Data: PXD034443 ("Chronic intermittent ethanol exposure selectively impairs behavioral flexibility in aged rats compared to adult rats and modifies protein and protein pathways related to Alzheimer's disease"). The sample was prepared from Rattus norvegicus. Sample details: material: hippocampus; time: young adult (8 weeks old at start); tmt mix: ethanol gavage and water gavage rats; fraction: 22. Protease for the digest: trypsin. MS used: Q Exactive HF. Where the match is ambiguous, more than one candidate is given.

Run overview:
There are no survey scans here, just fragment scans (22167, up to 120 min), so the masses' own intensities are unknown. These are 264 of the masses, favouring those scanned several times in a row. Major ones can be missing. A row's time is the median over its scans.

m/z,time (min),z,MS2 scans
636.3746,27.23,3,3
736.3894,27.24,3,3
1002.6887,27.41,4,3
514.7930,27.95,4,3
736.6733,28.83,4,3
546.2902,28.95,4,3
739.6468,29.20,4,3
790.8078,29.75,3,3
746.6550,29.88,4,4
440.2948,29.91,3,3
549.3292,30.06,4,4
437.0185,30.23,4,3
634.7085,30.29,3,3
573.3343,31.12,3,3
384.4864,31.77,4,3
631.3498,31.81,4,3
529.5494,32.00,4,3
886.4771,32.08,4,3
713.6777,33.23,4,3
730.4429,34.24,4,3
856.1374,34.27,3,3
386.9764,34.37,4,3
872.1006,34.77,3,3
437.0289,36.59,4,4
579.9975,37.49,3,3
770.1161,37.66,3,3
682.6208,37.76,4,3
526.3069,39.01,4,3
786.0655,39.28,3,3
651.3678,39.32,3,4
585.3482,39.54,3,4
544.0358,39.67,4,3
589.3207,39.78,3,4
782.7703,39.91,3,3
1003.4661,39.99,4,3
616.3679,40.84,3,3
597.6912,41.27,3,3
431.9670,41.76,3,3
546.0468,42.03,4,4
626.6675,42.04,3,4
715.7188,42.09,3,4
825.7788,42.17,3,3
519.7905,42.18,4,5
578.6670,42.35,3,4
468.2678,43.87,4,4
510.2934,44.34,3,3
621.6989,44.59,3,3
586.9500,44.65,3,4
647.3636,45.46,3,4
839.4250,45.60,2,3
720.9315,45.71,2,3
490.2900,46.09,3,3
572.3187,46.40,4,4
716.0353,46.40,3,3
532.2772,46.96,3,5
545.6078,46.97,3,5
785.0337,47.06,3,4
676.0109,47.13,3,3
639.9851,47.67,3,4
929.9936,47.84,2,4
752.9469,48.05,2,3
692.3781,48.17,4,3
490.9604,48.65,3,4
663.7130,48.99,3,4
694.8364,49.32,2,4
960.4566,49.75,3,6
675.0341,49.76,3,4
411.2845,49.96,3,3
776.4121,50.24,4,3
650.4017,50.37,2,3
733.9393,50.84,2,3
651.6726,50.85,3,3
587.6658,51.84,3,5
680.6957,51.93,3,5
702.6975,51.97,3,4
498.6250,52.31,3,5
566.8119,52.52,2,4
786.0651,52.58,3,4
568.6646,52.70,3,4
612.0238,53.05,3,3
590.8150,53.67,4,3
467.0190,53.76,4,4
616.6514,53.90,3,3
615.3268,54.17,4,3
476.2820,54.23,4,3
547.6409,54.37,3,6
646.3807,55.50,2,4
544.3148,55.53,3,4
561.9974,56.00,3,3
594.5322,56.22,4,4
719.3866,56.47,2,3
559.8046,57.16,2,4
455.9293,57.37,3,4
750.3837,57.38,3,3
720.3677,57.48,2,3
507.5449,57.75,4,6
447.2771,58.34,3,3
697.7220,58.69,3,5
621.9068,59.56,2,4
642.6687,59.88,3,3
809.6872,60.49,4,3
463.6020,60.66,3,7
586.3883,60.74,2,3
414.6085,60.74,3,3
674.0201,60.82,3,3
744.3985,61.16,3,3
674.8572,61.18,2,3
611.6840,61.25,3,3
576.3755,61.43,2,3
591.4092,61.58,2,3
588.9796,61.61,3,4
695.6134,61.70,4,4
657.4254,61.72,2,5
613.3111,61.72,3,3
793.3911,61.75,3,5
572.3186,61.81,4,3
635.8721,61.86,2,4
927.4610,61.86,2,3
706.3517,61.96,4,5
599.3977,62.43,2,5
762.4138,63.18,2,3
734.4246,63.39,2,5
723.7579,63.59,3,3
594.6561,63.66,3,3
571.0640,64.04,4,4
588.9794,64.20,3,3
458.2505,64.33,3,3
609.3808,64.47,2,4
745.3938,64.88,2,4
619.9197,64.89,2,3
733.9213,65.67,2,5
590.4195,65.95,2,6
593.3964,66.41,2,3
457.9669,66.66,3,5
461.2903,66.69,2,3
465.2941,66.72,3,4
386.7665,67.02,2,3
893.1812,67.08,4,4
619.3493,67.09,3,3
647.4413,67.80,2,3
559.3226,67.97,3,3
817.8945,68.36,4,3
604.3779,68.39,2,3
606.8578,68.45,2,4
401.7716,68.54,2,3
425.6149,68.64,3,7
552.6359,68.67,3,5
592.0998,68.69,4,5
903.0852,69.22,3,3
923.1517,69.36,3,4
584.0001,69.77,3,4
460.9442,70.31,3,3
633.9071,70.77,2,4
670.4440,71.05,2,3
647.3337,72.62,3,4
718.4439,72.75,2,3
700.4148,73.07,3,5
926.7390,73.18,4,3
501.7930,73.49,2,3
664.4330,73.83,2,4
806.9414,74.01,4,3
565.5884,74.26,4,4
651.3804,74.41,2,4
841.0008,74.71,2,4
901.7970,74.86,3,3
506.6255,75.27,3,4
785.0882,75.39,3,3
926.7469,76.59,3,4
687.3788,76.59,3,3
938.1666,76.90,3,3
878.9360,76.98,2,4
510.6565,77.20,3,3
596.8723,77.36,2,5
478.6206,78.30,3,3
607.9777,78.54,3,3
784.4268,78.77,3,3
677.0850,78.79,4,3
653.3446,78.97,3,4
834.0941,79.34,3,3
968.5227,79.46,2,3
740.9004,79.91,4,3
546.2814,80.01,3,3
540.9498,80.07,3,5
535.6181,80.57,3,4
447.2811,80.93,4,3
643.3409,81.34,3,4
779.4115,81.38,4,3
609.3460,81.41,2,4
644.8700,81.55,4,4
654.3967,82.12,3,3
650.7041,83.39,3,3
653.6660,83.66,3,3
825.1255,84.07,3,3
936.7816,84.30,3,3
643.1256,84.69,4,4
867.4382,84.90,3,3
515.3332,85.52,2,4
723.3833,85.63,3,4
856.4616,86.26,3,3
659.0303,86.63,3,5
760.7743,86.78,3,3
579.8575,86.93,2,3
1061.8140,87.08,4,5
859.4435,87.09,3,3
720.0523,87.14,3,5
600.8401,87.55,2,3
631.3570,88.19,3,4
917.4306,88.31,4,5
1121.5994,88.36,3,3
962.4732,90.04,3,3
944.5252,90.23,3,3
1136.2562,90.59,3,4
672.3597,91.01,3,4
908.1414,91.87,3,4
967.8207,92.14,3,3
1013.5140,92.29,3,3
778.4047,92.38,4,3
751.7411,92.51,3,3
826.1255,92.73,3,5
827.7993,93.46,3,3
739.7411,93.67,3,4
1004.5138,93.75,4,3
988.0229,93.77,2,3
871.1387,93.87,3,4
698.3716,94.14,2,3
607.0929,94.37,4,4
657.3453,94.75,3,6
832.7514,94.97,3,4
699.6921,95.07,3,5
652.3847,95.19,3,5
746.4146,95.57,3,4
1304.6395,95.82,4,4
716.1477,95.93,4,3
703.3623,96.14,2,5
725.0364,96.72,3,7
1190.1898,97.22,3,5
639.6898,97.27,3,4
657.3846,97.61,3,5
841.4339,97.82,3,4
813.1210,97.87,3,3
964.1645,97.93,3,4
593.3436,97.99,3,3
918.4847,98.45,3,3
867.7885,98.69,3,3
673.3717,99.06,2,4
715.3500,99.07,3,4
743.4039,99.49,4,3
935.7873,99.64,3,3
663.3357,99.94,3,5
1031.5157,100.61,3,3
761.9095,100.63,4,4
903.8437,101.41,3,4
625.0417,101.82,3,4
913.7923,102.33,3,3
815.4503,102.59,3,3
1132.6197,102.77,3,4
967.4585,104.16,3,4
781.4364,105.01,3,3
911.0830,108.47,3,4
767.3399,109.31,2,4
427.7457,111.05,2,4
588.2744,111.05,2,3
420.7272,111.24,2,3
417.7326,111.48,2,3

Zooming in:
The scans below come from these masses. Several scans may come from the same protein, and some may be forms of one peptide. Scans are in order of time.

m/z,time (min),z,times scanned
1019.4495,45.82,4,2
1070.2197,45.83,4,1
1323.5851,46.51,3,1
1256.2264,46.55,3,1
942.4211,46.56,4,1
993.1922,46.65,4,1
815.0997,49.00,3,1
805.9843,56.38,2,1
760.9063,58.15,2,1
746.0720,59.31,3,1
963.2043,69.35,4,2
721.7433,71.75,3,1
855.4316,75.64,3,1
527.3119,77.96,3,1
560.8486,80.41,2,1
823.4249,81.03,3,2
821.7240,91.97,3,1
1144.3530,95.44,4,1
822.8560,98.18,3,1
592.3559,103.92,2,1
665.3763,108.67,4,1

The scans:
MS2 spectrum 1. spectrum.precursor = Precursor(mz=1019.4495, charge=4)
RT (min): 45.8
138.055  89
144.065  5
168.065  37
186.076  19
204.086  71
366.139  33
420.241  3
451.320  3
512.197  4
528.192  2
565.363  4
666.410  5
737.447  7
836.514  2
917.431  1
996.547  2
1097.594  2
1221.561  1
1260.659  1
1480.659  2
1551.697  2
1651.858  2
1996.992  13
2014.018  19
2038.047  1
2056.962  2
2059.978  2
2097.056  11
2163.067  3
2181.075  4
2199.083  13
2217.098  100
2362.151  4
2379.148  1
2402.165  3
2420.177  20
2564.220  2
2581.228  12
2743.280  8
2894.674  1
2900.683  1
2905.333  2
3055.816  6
Candidates:
  (tmtpro)-DYGNYTC(cam)VATNK(tmtpro) with an N-glycan of about 2061 Da, composition not settled [0.90]
Source protein: Opioid-binding protein/cell adhesion molecule (Opcml, P32736)
Assigned peaks:
138.055 → oxonium HexNAc fragment
144.065 → oxonium HexNAc fragment
168.065 → oxonium HexNAc-2H2O
186.076 → oxonium HexNAc-H2O
204.086 → oxonium HexNAc
366.139 → oxonium HexHexNAc
420.241 → b1
451.320 → y1
512.197 → oxonium HexHexNAcFuc
528.192 → oxonium Hex2HexNAc
565.363 → y2
666.410 → y3
737.447 → y4
836.514 → y5
917.431 → b5
996.547 → y6
1097.594 → y7
1260.659 → y8
2014.018 → Y0
2217.098 → Y1
2420.177 → Y2

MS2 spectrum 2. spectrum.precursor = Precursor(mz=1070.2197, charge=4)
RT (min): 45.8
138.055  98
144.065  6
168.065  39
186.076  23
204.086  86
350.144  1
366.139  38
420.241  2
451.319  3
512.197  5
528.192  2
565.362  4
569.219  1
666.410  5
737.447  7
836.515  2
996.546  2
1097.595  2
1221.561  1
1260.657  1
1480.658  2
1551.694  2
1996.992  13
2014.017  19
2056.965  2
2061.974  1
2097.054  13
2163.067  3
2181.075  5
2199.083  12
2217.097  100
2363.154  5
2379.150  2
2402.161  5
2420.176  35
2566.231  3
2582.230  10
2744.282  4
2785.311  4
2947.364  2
Candidates:
  (tmtpro)-DYGNYTC(cam)VATNK(tmtpro) plus an N-glycan near 2264 Da; its composition is open [0.90]
Source protein: Opioid-binding protein/cell adhesion molecule (Opcml, P32736)
Assigned peaks:
138.055 → oxonium HexNAc fragment
144.065 → oxonium HexNAc fragment
168.065 → oxonium HexNAc-2H2O
186.076 → oxonium HexNAc-H2O
204.086 → oxonium HexNAc
366.139 → oxonium HexHexNAc
420.241 → b1
451.319 → y1
512.197 → oxonium HexHexNAcFuc
528.192 → oxonium Hex2HexNAc
565.362 → y2
666.410 → y3
737.447 → y4
836.515 → y5
996.546 → y6
1097.595 → y7
1260.657 → y8
2014.017 → Y0
2217.097 → Y1
2363.154 → Y1+Fuc
2420.176 → Y2
2566.231 → Y2+Fuc
2582.230 → Y3
2744.282 → Y4

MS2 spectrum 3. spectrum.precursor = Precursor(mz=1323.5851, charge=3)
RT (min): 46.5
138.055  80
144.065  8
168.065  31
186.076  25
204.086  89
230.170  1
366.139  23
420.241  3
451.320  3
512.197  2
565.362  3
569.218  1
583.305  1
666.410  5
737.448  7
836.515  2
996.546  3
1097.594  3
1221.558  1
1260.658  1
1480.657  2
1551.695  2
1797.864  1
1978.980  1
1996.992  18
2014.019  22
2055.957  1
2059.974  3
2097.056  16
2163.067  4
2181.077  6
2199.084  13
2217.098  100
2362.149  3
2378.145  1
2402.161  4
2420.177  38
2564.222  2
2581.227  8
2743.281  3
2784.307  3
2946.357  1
Candidates:
  (tmtpro)-DYGNYTC(cam)VATNK(tmtpro) with an N-glycan of about 1955 Da, composition not settled [0.90]
Source protein: Opioid-binding protein/cell adhesion molecule (Opcml, P32736)
Assigned peaks:
138.055 → oxonium HexNAc fragment
144.065 → oxonium HexNAc fragment
168.065 → oxonium HexNAc-2H2O
186.076 → oxonium HexNAc-H2O
204.086 → oxonium HexNAc
366.139 → oxonium HexHexNAc
420.241 → b1
451.320 → y1
565.362 → y2
583.305 → b2
666.410 → y3
737.448 → y4
836.515 → y5
996.546 → y6
1097.594 → y7
1260.658 → y8
2014.019 → Y0
2217.098 → Y1
2420.177 → Y2

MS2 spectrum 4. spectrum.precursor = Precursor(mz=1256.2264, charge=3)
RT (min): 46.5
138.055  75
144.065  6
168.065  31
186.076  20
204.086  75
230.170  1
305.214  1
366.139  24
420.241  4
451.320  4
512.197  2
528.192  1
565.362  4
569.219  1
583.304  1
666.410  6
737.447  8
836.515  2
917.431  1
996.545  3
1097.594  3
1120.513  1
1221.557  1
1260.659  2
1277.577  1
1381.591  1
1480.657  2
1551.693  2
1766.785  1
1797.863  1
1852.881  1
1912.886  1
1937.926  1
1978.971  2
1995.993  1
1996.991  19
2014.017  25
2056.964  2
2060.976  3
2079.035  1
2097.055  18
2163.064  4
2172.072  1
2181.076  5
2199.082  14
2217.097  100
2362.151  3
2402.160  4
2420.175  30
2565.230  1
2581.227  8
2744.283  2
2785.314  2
Candidates:
  (tmtpro)-DYGNYTC(cam)VATNK(tmtpro) plus an N-glycan near 1753 Da; its composition is open [0.90]
Source protein: Opioid-binding protein/cell adhesion molecule (Opcml, P32736)
Assigned peaks:
138.055 → oxonium HexNAc fragment
144.065 → oxonium HexNAc fragment
168.065 → oxonium HexNAc-2H2O
186.076 → oxonium HexNAc-H2O
204.086 → oxonium HexNAc
305.214 → cleaved tag
366.139 → oxonium HexHexNAc
420.241 → b1
451.320 → y1
512.197 → oxonium HexHexNAcFuc
528.192 → oxonium Hex2HexNAc
565.362 → y2
583.304 → b2
666.410 → y3
737.447 → y4
836.515 → y5
917.431 → b5
996.545 → y6
1097.594 → y7
1260.659 → y8
1277.577 → b8
2014.017 → Y0
2217.097 → Y1
2420.175 → Y2
2744.283 → Y4

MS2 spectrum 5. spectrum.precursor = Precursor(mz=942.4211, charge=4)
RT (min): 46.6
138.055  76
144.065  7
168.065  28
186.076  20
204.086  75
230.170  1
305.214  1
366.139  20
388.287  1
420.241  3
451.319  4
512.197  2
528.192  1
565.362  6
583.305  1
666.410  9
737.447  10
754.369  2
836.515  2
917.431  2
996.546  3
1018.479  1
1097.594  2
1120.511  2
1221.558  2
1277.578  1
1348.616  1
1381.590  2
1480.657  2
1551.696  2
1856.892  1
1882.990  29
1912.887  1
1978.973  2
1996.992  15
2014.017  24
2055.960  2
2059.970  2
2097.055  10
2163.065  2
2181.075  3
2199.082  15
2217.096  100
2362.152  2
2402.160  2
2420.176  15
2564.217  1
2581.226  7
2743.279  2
Candidates:
  (tmtpro)-DYGNYTC(cam)VATNK(tmtpro) plus an N-glycan near 1753 Da; its composition is open [0.90]
Source protein: Opioid-binding protein/cell adhesion molecule (Opcml, P32736)
Assigned peaks:
138.055 → oxonium HexNAc fragment
144.065 → oxonium HexNAc fragment
168.065 → oxonium HexNAc-2H2O
186.076 → oxonium HexNAc-H2O
204.086 → oxonium HexNAc
305.214 → cleaved tag
366.139 → oxonium HexHexNAc
420.241 → b1
451.319 → y1
512.197 → oxonium HexHexNAcFuc
528.192 → oxonium Hex2HexNAc
565.362 → y2
583.305 → b2
666.410 → y3
737.447 → y4
754.369 → b4
836.515 → y5
917.431 → b5
996.546 → y6
1018.479 → b6
1097.594 → y7
1277.578 → b8
1348.616 → b9
2014.017 → Y0
2217.096 → Y1
2420.176 → Y2

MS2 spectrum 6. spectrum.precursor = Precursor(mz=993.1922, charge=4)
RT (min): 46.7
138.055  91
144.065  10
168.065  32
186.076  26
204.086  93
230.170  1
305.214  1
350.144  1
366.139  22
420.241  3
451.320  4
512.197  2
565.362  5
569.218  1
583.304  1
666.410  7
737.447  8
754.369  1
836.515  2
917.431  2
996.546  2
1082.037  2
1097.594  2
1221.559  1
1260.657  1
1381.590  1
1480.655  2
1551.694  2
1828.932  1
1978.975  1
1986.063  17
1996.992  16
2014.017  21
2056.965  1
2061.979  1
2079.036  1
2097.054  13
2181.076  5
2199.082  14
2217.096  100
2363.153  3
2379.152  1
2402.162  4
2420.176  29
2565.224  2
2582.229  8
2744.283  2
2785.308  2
Candidates:
  (tmtpro)-DYGNYTC(cam)VATNK(tmtpro) plus an N-glycan near 1956 Da; its composition is open [0.90]
Source protein: Opioid-binding protein/cell adhesion molecule (Opcml, P32736)
Assigned peaks:
138.055 → oxonium HexNAc fragment
144.065 → oxonium HexNAc fragment
168.065 → oxonium HexNAc-2H2O
186.076 → oxonium HexNAc-H2O
204.086 → oxonium HexNAc
305.214 → cleaved tag
366.139 → oxonium HexHexNAc
420.241 → b1
451.320 → y1
512.197 → oxonium HexHexNAcFuc
565.362 → y2
583.304 → b2
666.410 → y3
737.447 → y4
754.369 → b4
836.515 → y5
917.431 → b5
996.546 → y6
1097.594 → y7
1260.657 → y8
2014.017 → Y0
2217.096 → Y1
2363.153 → Y1+Fuc
2420.176 → Y2
2582.229 → Y3
2744.283 → Y4

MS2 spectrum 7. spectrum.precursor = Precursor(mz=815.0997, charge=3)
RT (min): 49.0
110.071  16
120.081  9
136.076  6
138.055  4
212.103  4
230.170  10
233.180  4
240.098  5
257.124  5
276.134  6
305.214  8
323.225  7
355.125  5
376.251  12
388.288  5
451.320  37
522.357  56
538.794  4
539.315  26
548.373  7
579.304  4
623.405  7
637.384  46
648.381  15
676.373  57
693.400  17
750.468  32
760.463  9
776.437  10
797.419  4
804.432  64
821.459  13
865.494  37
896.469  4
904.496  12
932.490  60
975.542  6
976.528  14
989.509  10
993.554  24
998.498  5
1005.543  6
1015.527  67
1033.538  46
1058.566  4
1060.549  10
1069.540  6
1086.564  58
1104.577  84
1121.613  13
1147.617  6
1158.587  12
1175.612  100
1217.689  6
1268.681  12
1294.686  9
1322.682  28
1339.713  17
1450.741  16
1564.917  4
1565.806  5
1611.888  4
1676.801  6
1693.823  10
Candidates:
  (tmtpro)-AYHQQTAAFQQDLDAK(tmtpro) [0.99]
Source protein: Coiled-coil domain-containing protein 127 (Ccdc127, Q6PEB9)
Assigned peaks:
110.071 → immonium H
120.081 → immonium F
136.076 → immonium Y
257.124 → int(QQ)
276.134 → int(FQ)
305.214 → cleaved tag
376.251 → b1
451.320 → y1
522.357 → y2
539.315 → b2
579.304 → b8-H2O++
637.384 → y3
648.381 → a3
676.373 → b3
750.468 → y4
776.437 → a4
804.432 → b4
865.494 → y5
904.496 → a5
932.490 → b5
975.542 → y6-H2O
976.528 → y6-NH3
993.554 → y6
1005.543 → a6
1015.527 → b6-H2O
1033.538 → b6
1086.564 → b7-H2O
1104.577 → b7
1121.613 → y7
1147.617 → a8
1158.587 → b8-NH3
1175.612 → b8
1268.681 → y8
1294.686 → a9
1322.682 → b9
1339.713 → y9
1450.741 → b10
1676.801 → b12-NH3
1693.823 → b12

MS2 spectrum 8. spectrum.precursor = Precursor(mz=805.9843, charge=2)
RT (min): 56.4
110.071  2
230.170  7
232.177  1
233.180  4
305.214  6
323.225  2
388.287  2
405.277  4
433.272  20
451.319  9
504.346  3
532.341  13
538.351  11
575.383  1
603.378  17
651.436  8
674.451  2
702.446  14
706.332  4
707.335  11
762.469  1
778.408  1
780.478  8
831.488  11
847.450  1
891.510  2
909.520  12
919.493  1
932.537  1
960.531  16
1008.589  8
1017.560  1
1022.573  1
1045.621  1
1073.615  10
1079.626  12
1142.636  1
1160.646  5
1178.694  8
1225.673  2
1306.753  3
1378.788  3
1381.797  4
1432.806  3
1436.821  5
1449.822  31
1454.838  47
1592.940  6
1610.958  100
Candidates:
  (tmtpro)-QVAVEELSK(tmtpro) [0.99]
Source protein: Ribosyldihydronicotinamide dehydrogenase [quinone] (Nqo2, Q6AY80)
Assigned peaks:
305.214 → cleaved tag
405.277 → a1
433.272 → b1
451.319 → y1
504.346 → a2
532.341 → b2
538.351 → y2
575.383 → a3
603.378 → b3
651.436 → y3
674.451 → a4
702.446 → b4
762.469 → y4-H2O
780.478 → y4
831.488 → b5
891.510 → y5-H2O
909.520 → y5
932.537 → a6
960.531 → b6
1008.589 → y6
1045.621 → a7
1073.615 → b7
1079.626 → y7
1142.636 → b8-H2O
1160.646 → b8
1178.694 → y8
1610.958 → precursor

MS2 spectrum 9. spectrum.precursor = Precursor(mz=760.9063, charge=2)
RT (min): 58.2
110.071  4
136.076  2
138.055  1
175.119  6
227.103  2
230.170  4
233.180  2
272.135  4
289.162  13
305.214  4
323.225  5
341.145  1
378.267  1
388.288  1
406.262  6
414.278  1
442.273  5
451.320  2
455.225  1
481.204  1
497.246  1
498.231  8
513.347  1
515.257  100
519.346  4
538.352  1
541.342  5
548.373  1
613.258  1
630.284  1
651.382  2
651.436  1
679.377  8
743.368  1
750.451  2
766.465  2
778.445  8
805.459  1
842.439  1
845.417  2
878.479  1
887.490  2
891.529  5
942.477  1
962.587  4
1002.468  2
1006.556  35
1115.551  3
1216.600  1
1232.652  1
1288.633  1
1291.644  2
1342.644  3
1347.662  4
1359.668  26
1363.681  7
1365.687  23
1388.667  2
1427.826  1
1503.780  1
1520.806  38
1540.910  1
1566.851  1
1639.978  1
Candidates:
  (tmtpro)-TLC(cam)VIDPENR [0.99]
Source protein: 3',5'-cyclic-AMP phosphodiesterase 4B (Pde4b, P14646)
Assigned peaks:
175.119 → y1
227.103 → int(PE)
272.135 → y2-NH3
289.162 → y2
305.214 → cleaved tag
341.145 → int(PEN)
378.267 → a1
406.262 → b1
497.246 → y4-H2O
498.231 → y4-NH3
515.257 → y4
519.346 → b2
613.258 → y5-NH3
630.284 → y5
651.382 → a3
679.377 → b3
743.368 → y6
750.451 → a4
778.445 → b4
842.439 → y7
891.529 → b5
1002.468 → y8
1006.556 → b6
1115.551 → y9
1232.652 → b8
1520.806 → precursor

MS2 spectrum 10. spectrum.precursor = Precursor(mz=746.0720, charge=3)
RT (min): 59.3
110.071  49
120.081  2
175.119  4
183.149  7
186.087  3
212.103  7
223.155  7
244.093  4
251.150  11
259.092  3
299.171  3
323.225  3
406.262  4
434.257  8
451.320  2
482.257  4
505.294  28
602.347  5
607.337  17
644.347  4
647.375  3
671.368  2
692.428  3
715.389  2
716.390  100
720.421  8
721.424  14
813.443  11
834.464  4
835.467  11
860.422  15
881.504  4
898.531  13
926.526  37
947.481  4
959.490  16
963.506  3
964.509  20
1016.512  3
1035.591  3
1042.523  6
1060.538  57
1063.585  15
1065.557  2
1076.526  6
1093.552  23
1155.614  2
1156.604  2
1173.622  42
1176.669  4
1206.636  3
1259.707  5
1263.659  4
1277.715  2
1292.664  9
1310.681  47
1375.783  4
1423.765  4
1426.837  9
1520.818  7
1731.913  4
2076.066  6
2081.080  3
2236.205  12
Candidates:
  (tmtpro)-EAPNPIHLTVDTGLQNGR [0.99]
Source protein: Eukaryotic translation initiation factor 3 subunit F (Eif3f, D4AC36)
Assigned peaks:
110.071 → immonium H
175.119 → y1
212.103 → int(PN)
223.155 → int(IH-CO)
251.150 → int(IH)
299.171 → int(GLQ)
406.262 → a1
434.257 → b1
505.294 → b2
602.347 → b3
644.347 → y6
716.390 → b4
813.443 → b5
860.422 → y8
898.531 → a6
926.526 → b6
959.490 → y9
1035.591 → a7
1042.523 → y10-H2O
1060.538 → y10
1063.585 → b7
1155.614 → y11-H2O
1156.604 → y11-NH3
1173.622 → y11
1176.669 → b8
1259.707 → b9-H2O
1277.715 → b9
1292.664 → y12-H2O
1310.681 → y12
1423.765 → y13
1520.818 → y14
1731.913 → y16
2236.205 → precursor

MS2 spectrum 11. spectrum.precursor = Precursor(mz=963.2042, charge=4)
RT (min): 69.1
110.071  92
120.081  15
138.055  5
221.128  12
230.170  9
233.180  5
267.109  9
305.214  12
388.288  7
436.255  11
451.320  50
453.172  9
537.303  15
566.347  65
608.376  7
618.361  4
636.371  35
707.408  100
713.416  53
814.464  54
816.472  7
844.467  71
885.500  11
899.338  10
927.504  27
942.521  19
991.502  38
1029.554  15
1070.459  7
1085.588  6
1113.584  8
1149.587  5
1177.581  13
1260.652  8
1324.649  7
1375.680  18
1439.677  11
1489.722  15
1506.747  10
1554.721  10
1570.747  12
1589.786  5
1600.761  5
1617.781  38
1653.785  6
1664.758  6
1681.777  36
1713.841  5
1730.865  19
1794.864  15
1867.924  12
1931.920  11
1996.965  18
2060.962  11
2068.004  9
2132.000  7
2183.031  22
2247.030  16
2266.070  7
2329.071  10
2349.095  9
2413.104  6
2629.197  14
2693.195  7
Candidates:
  (tmtpro)-MTVAHM(ox)WFDNQIHEADTTEDQSGATFDK(tmtpro) [0.99]
Source protein: Sodium/potassium-transporting ATPase subunit alpha-2 (Atp1a2, P06686)
Assigned peaks:
110.071 → immonium H
120.081 → immonium F
267.109 → int(HE)
305.214 → cleaved tag
436.255 → b1
451.320 → y1
453.172 → int(HEAD)
537.303 → b2
566.347 → y2
608.376 → a3
618.361 → b3-H2O
636.371 → b3
707.408 → b4
713.416 → y3
814.464 → y4
816.472 → a5
844.467 → b5
885.500 → y5
927.504 → b6-CH4SO
942.521 → y6
991.502 → b6
1029.554 → y7
1113.584 → b7-CH4SO
1149.587 → a7
1177.581 → b7
1260.652 → b8-CH4SO
1324.649 → b8
1375.680 → b9-CH4SO
1439.677 → b9
1489.722 → b10-CH4SO
1617.781 → b11-CH4SO
1653.785 → a11
1664.758 → b11-NH3
1681.777 → b11
1730.865 → b12-CH4SO
1794.864 → b12
1867.924 → b13-CH4SO
1931.920 → b13
1996.965 → b14-CH4SO
2060.962 → b14
2068.004 → b15-CH4SO
2132.000 → b15
2183.031 → b16-CH4SO
2247.030 → b16
2629.197 → b20-CH4SO
2693.195 → b20

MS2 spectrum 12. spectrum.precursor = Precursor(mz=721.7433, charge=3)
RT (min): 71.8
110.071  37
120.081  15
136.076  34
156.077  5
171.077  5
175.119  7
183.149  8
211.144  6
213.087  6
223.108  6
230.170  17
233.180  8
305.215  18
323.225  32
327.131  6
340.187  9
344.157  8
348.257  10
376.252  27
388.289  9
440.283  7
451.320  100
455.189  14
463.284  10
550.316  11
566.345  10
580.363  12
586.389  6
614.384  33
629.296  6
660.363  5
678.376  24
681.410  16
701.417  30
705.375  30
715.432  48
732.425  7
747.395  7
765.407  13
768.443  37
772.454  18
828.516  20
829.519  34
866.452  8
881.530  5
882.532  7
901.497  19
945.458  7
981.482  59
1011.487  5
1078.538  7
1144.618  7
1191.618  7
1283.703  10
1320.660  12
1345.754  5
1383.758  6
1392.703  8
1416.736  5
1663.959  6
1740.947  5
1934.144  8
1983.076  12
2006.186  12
Candidates:
  (tmtpro)-APLEIPDNQLSTEK(tmtpro) [0.99]
Source protein: Nesprin-2 (Syne2, A0A8I5ZNW6)
Assigned peaks:
305.215 → cleaved tag
327.131 → int(PDN)
340.187 → int(PLE)
348.257 → a1
376.252 → b1
451.320 → y1
455.189 → int(PDNQ)
580.363 → y2
586.389 → b3
681.410 → y3
715.432 → b4
768.443 → y4
828.516 → b5
881.530 → y5
Apparently also in the isolation window: (tmtpro)-ASSQSTDPLEAM(ox)AMGSVEASYK(tmtpro) (4+, m/z 721.86): b2 463.284, b3 550.316, y2 614.384, b4 678.376, y3 701.417, b5 765.407, y4 772.454, b6 866.452, y5 901.497, b7 981.482, b8 1078.538, y8 1144.618, b9 1191.618, b10 1320.660

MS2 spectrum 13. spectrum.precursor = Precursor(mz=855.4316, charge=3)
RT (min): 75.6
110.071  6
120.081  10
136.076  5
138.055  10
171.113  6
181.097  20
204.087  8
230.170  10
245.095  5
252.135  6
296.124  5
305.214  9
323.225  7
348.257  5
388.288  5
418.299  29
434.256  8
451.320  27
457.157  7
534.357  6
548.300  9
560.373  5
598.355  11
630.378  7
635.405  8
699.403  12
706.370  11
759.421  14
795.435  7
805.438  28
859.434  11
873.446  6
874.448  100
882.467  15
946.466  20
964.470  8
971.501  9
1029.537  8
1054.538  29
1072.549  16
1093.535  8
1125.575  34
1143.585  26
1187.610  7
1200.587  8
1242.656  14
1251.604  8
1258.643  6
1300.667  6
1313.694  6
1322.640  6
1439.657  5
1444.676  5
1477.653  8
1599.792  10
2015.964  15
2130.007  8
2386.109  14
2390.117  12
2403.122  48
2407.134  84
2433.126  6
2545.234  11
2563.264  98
Candidates:
  (tmtpro)-LPDEDPTAVAGTFSC(cam)TM(ox)K(tmtpro) [0.99]
Source protein: Coatomer subunit gamma (Copg2, A0A8I5ZST5)
Assigned peaks:
120.081 → immonium F
171.113 → int(AV)
305.214 → cleaved tag
418.299 → b1
451.320 → y1
457.157 → int(PDED)
534.357 → y2-CH4SO
598.355 → y2
630.378 → b3
635.405 → y3-CH4SO
699.403 → y3
759.421 → b4
795.435 → y4-CH4SO
859.434 → y4
874.448 → b5
882.467 → y5-CH4SO
946.466 → y5
971.501 → b6
1029.537 → y6-CH4SO
1054.538 → b7-H2O
1072.549 → b7
1093.535 → y6
1125.575 → b8-H2O
1143.585 → b8
1187.610 → y8-CH4SO
1242.656 → b9
1251.604 → y8
1258.643 → y9-CH4SO
1313.694 → b10
1322.640 → y9

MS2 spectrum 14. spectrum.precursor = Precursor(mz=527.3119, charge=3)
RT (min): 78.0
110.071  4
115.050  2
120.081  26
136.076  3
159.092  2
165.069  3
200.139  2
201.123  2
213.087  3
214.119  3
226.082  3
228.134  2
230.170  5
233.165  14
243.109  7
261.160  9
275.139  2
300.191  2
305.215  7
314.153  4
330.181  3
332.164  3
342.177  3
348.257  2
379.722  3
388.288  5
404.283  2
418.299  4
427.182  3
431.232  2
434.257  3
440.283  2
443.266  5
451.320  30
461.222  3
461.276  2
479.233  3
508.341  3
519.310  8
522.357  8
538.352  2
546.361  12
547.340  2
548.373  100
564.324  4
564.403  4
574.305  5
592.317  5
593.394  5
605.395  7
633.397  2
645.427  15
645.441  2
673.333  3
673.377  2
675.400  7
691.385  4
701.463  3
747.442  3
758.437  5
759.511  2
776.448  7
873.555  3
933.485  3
Candidates:
  FLMSLVNQVPK(tmtpro) [0.99]
Source protein: Eukaryotic translation initiation factor 3 subunit F (Eif3f, D4AC36)
Assigned peaks:
120.081 → immonium F
200.139 → int(QV-CO)
201.123 → int(SL)
214.119 → int(VN)
228.134 → int(QV)
233.165 → a2
243.109 → int(NQ)
261.160 → b2
300.191 → int(SLV)
305.215 → cleaved tag
314.153 → int(LMS-H2O)
332.164 → int(LMS)
342.177 → int(VNQ)
431.232 → int(MSLV)
451.320 → y1
461.222 → b4-H2O
479.233 → b4
548.373 → y2
564.324 → a5
574.305 → b5-H2O
592.317 → b5
673.377 → b6-H2O
691.385 → b6
933.485 → b8

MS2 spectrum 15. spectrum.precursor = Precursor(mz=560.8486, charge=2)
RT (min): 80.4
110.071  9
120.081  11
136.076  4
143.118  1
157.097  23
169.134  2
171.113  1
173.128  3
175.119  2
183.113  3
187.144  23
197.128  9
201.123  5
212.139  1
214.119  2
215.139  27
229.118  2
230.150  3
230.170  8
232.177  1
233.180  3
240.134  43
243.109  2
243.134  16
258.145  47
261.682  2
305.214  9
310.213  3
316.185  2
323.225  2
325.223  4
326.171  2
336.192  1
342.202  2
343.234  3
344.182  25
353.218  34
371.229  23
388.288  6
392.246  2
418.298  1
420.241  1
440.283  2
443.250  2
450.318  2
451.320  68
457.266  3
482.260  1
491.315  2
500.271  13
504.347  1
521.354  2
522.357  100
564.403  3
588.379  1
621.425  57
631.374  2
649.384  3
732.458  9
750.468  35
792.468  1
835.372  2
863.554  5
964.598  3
Candidates: no peptide assigned

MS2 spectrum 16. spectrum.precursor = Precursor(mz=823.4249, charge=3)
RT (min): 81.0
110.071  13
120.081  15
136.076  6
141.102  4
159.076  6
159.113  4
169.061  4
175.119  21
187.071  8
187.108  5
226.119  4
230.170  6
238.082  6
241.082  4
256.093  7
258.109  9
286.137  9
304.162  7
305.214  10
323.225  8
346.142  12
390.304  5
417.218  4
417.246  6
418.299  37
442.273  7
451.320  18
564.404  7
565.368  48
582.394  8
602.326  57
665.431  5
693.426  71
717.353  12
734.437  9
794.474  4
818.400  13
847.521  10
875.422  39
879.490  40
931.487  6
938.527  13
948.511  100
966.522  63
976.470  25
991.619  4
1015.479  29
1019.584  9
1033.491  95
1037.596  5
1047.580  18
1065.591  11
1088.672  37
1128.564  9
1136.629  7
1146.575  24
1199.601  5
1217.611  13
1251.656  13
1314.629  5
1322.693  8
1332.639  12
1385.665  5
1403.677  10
Candidates:
  (tmtpro)-LFQEGSVADALGTGTDGQIER [0.99]
Source protein: Interleukin-6 receptor subunit beta (Il6st, P40190)
Assigned peaks:
120.081 → immonium F
159.076 → int(GT)
159.113 → int(SV-CO)
169.061 → int(EG-H2O)
175.119 → y1
187.071 → int(EG)
187.108 → int(SV)
258.109 → int(QE)
286.137 → int(VAD)
304.162 → y2
305.214 → cleaved tag
390.304 → a1
417.246 → y3
418.299 → b1
565.368 → b2
602.326 → y5
665.431 → a3
693.426 → b3
717.353 → y6
818.400 → y7
875.422 → y8
879.490 → b5
938.527 → a6
948.511 → b6-H2O
966.522 → b6
976.470 → y9
1015.479 → y10-H2O
1033.491 → y10
1037.596 → a7
1047.580 → b7-H2O
1065.591 → b7
1128.564 → y11-H2O
1136.629 → b8
1146.575 → y11
1199.601 → y12-H2O
1217.611 → y12
1251.656 → b9
1314.629 → y13-H2O
1322.693 → b10
1332.639 → y13
1385.665 → y14-H2O
1403.677 → y14

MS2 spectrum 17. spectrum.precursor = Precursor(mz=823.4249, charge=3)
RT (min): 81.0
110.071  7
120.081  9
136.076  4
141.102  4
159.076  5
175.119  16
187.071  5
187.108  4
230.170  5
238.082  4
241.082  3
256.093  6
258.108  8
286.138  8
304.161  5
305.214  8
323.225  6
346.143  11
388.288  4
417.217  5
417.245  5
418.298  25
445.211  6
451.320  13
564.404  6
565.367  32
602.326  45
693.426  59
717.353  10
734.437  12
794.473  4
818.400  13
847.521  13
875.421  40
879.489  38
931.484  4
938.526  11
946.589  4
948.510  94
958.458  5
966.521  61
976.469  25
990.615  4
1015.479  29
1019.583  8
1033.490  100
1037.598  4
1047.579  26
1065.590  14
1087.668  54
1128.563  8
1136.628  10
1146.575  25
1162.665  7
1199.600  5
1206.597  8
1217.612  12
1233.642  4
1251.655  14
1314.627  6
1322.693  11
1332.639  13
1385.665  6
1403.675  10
Same precursor as scan 16 and at about the same time. The peaks in common include scan 16's y7, y8, y9, y10, y11, y12, y13 and y14.
Candidates:
  (tmtpro)-LFQEGSVADALGTGTDGQIER [0.99]
Source protein: Interleukin-6 receptor subunit beta (Il6st, P40190)
Assigned peaks:
120.081 → immonium F
159.076 → int(GT)
175.119 → y1
187.071 → int(EG)
187.108 → int(SV)
258.108 → int(QE)
286.138 → int(VAD)
304.161 → y2
305.214 → cleaved tag
417.245 → y3
418.298 → b1
565.367 → b2
602.326 → y5
693.426 → b3
717.353 → y6
818.400 → y7
875.421 → y8
879.489 → b5
938.526 → a6
948.510 → b6-H2O
958.458 → y9-H2O
966.521 → b6
976.469 → y9
1015.479 → y10-H2O
1033.490 → y10
1037.598 → a7
1047.579 → b7-H2O
1065.590 → b7
1128.563 → y11-H2O
1136.628 → b8
1146.575 → y11
1199.600 → y12-H2O
1217.612 → y12
1233.642 → b9-H2O
1251.655 → b9
1314.627 → y13-H2O
1322.693 → b10
1332.639 → y13
1385.665 → y14-H2O
1403.675 → y14

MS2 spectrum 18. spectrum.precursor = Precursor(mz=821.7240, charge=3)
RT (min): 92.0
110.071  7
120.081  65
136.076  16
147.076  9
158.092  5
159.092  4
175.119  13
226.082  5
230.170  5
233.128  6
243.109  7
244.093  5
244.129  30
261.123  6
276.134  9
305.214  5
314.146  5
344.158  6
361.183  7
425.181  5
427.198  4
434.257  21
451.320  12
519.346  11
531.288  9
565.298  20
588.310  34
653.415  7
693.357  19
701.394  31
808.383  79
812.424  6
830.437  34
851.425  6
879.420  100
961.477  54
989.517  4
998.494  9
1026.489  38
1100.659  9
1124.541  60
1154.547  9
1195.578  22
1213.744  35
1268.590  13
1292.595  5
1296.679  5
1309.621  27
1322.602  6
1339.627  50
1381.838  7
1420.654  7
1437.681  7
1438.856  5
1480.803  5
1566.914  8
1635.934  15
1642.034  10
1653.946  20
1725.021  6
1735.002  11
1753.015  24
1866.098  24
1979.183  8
Candidates:
  (tmtpro)-EMQDAFQNAYMELGGLGER [0.99]
Source protein: Sodium/potassium-transporting ATPase subunit alpha-2 (Atp1a2, P06686)
Assigned peaks:
120.081 → immonium F
136.076 → immonium Y
158.092 → y1-NH3
175.119 → y1
243.109 → int(QN)
244.093 → int(QD)
276.134 → int(FQ)
305.214 → cleaved tag
314.146 → int(QNA)
344.158 → y3-NH3
361.183 → y3
434.257 → b1
531.288 → y5
565.298 → b2
588.310 → y6
693.357 → b3
701.394 → y7
808.383 → b4
812.424 → y8-H2O
830.437 → y8
851.425 → a5
879.420 → b5
961.477 → y9
998.494 → a6
1026.489 → b6
1124.541 → y10
1154.547 → b7
1195.578 → y11
1268.590 → b8
1292.595 → y12-NH3
1309.621 → y12
1322.602 → b9-NH3
1339.627 → b9
1420.654 → y13-NH3
1437.681 → y13

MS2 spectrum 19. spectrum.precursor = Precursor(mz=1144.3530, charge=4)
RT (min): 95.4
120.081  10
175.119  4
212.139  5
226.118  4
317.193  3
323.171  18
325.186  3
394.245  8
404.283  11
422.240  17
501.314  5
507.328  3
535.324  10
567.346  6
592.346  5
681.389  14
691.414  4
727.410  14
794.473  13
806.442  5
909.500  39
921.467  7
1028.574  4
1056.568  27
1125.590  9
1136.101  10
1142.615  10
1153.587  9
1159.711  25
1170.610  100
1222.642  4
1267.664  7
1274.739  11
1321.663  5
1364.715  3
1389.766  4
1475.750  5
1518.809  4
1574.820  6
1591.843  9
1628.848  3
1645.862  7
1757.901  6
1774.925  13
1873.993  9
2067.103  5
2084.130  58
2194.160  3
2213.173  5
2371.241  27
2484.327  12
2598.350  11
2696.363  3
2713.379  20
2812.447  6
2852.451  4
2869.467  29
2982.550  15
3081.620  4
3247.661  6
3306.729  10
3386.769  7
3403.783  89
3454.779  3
Candidates:
  (tmtpro)-VYNLDFNPPQVLGVDDITGEPLVQQEDDK(tmtpro)PEALAAR [0.99]
Source protein: Adenylate kinase 4, mitochondrial (Ak4, Q9WUS0)
Assigned peaks:
120.081 → immonium F
175.119 → y1
226.118 → int(PQ)
317.193 → y3
323.171 → int(PPQ)
325.186 → int(PQV)
404.283 → b1
422.240 → int(PPQV)
501.314 → y5
535.324 → int(PPQVL)
567.346 → b2
592.346 → int(PPQVLG)
681.389 → b3
727.410 → y7
794.473 → b4
909.500 → b5
1028.574 → a6
1056.568 → b6
1142.615 → a7
1153.587 → b7-NH3
1159.711 → y8
1170.610 → b7
1222.642 → y31+++
1267.664 → b8
1274.739 → y9
1364.715 → b9
1389.766 → y10
1475.750 → b10-NH3
1518.809 → y11
1574.820 → b11-NH3
1591.843 → b11
1628.848 → y12-H2O
1645.862 → y28-NH3++
1757.901 → y13-NH3
1774.925 → y13
1873.993 → y14
2067.103 → y16-NH3
2084.130 → y16
2213.173 → y17
2371.241 → y19
2484.327 → y20
2696.363 → y22-H2O
2852.451 → y24-H2O
3386.769 → y29-H2O

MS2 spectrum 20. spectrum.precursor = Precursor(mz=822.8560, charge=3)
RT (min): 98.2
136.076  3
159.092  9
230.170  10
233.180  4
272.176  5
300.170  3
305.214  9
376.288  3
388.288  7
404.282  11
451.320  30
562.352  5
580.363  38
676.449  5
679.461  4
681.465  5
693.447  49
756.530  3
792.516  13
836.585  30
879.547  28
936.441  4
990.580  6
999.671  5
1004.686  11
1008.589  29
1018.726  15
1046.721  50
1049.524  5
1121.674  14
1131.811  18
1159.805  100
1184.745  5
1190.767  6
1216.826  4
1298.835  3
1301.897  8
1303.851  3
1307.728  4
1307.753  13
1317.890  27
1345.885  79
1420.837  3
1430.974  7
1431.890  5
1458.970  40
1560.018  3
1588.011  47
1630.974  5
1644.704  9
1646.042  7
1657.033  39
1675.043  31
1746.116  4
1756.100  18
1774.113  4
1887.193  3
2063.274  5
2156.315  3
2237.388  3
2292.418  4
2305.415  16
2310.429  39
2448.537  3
Candidates: unassigned

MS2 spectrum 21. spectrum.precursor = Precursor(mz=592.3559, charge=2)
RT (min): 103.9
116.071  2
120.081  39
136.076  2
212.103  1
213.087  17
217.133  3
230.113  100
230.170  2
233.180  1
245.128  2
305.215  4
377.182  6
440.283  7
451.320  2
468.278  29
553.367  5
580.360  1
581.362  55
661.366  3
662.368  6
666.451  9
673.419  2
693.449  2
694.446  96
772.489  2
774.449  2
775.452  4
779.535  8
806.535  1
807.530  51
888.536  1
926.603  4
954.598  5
Candidates:
  (tmtpro)-YLLLFPN [0.95]
Source protein: Rho guanine nucleotide exchange factor 7 (Arhgef7, O55043)
Assigned peaks:
120.081 → immonium F
136.076 → immonium Y
212.103 → y2-H2O
213.087 → y2-NH3
217.133 → int(FP-CO)
230.113 → y2
245.128 → int(FP)
305.215 → cleaved tag
377.182 → y3
440.283 → a1
468.278 → b1
553.367 → a2
581.362 → b2
666.451 → a3
694.446 → b3
779.535 → a4
807.530 → b4
926.603 → a5
954.598 → b5

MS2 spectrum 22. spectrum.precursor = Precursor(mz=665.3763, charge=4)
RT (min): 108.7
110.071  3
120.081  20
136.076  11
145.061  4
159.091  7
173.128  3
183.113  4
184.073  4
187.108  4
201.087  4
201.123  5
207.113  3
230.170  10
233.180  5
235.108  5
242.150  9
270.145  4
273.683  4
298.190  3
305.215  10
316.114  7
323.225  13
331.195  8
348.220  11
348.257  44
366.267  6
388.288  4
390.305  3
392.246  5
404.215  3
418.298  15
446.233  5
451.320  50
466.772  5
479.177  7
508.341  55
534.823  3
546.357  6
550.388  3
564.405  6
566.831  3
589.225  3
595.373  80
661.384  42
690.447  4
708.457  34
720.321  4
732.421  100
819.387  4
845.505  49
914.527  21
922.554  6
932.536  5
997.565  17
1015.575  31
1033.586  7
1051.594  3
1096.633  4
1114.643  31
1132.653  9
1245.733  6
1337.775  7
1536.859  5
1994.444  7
Candidates:
  (tmtpro)-IQDALSTVLQYAEDVLSGK(tmtpro) [0.99]
Source protein: Eukaryotic translation initiation factor 3 subunit F (Eif3f, D4AC36)
Assigned peaks:
136.076 → immonium Y
145.061 → int(SG)
173.128 → int(LS-CO)
183.113 → int(LS-H2O)
201.087 → int(AE)
201.123 → int(LS)
207.113 → int(YA-CO)
235.108 → int(YA)
242.150 → int(LQ)
298.190 → y3++
305.215 → cleaved tag
316.114 → int(AED)
390.305 → a1
418.298 → b1
451.320 → y1
479.177 → int(YAED)
508.341 → y2
546.357 → b2
595.373 → y3
661.384 → b3
690.447 → y4-H2O
708.457 → y4
732.421 → b4
845.505 → b5
914.527 → b6-H2O
922.554 → y6
932.536 → b6
1015.575 → b7-H2O
1033.586 → b7
1051.594 → y7
1114.643 → b8-H2O
1132.653 → b8
1245.733 → b9
1536.859 → b11

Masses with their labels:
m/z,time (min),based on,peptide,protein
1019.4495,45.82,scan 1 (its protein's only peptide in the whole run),"(tmtpro)-DYGNYTC(cam)VATNK(tmtpro) with an N-glycan of about 2061 Da, composition not settled",Opcml (rests on one peptide)
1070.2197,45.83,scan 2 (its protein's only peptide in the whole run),"(tmtpro)-DYGNYTC(cam)VATNK(tmtpro) with an N-glycan of about 2264 Da, composition not settled",Opcml (rests on one peptide)
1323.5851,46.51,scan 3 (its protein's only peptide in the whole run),"(tmtpro)-DYGNYTC(cam)VATNK(tmtpro), glycosylated (about 1955 Da of glycan, composition uncertain)",Opcml (rests on one peptide)
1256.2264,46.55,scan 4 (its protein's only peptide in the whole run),(tmtpro)-DYGNYTC(cam)VATNK(tmtpro) plus an N-glycan near 1753 Da; its composition is open,Opcml (rests on one peptide)
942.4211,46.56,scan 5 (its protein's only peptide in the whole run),"(tmtpro)-DYGNYTC(cam)VATNK(tmtpro), glycosylated (about 1753 Da of glycan, composition uncertain)",Opcml (rests on one peptide)
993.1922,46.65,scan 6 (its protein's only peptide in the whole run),(tmtpro)-DYGNYTC(cam)VATNK(tmtpro) carrying about 1956 Da of N-glycan of unsettled composition,Opcml (rests on one peptide)
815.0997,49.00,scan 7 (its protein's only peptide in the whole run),(tmtpro)-AYHQQTAAFQQDLDAK(tmtpro),Ccdc127 (rests on one peptide)
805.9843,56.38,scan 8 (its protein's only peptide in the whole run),(tmtpro)-QVAVEELSK(tmtpro),Nqo2 (rests on one peptide)
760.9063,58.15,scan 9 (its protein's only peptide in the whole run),(tmtpro)-TLC(cam)VIDPENR,Pde4b (rests on one peptide)
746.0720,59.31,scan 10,(tmtpro)-EAPNPIHLTVDTGLQNGR,Eif3f
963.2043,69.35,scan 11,(tmtpro)-MTVAHM(ox)WFDNQIHEADTTEDQSGATFDK(tmtpro),Atp1a2
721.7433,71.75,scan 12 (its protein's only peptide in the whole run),(tmtpro)-APLEIPDNQLSTEK(tmtpro),Syne2 (rests on one peptide)
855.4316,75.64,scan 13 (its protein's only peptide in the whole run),(tmtpro)-LPDEDPTAVAGTFSC(cam)TM(ox)K(tmtpro),Copg2 (rests on one peptide)
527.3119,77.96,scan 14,FLMSLVNQVPK(tmtpro),Eif3f
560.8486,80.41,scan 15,unknown,-
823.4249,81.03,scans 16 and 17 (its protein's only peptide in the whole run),(tmtpro)-LFQEGSVADALGTGTDGQIER,Il6st (rests on one peptide)
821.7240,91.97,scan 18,(tmtpro)-EMQDAFQNAYMELGGLGER,Atp1a2
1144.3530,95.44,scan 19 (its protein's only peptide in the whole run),(tmtpro)-VYNLDFNPPQVLGVDDITGEPLVQQEDDK(tmtpro)PEALAAR,Ak4 (rests on one peptide)
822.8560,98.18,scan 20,unknown,-
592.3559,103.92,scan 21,(tmtpro)-YLLLFPN,Arhgef7
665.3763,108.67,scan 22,(tmtpro)-IQDALSTVLQYAEDVLSGK(tmtpro),Eif3f

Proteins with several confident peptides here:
- Scans 10, 14 and 22: 3 peptides of Eukaryotic translation initiation factor 3 subunit F (Eif3f, D4AC36). These scans cover residues 197-214, 283-301 and 311-321 of its 361 residues.
- Scans 11 and 18: 2 peptides of Sodium/potassium-transporting ATPase subunit alpha-2 (Atp1a2, P06686). These scans cover residues 384-411 and 530-548 of its 1020 residues.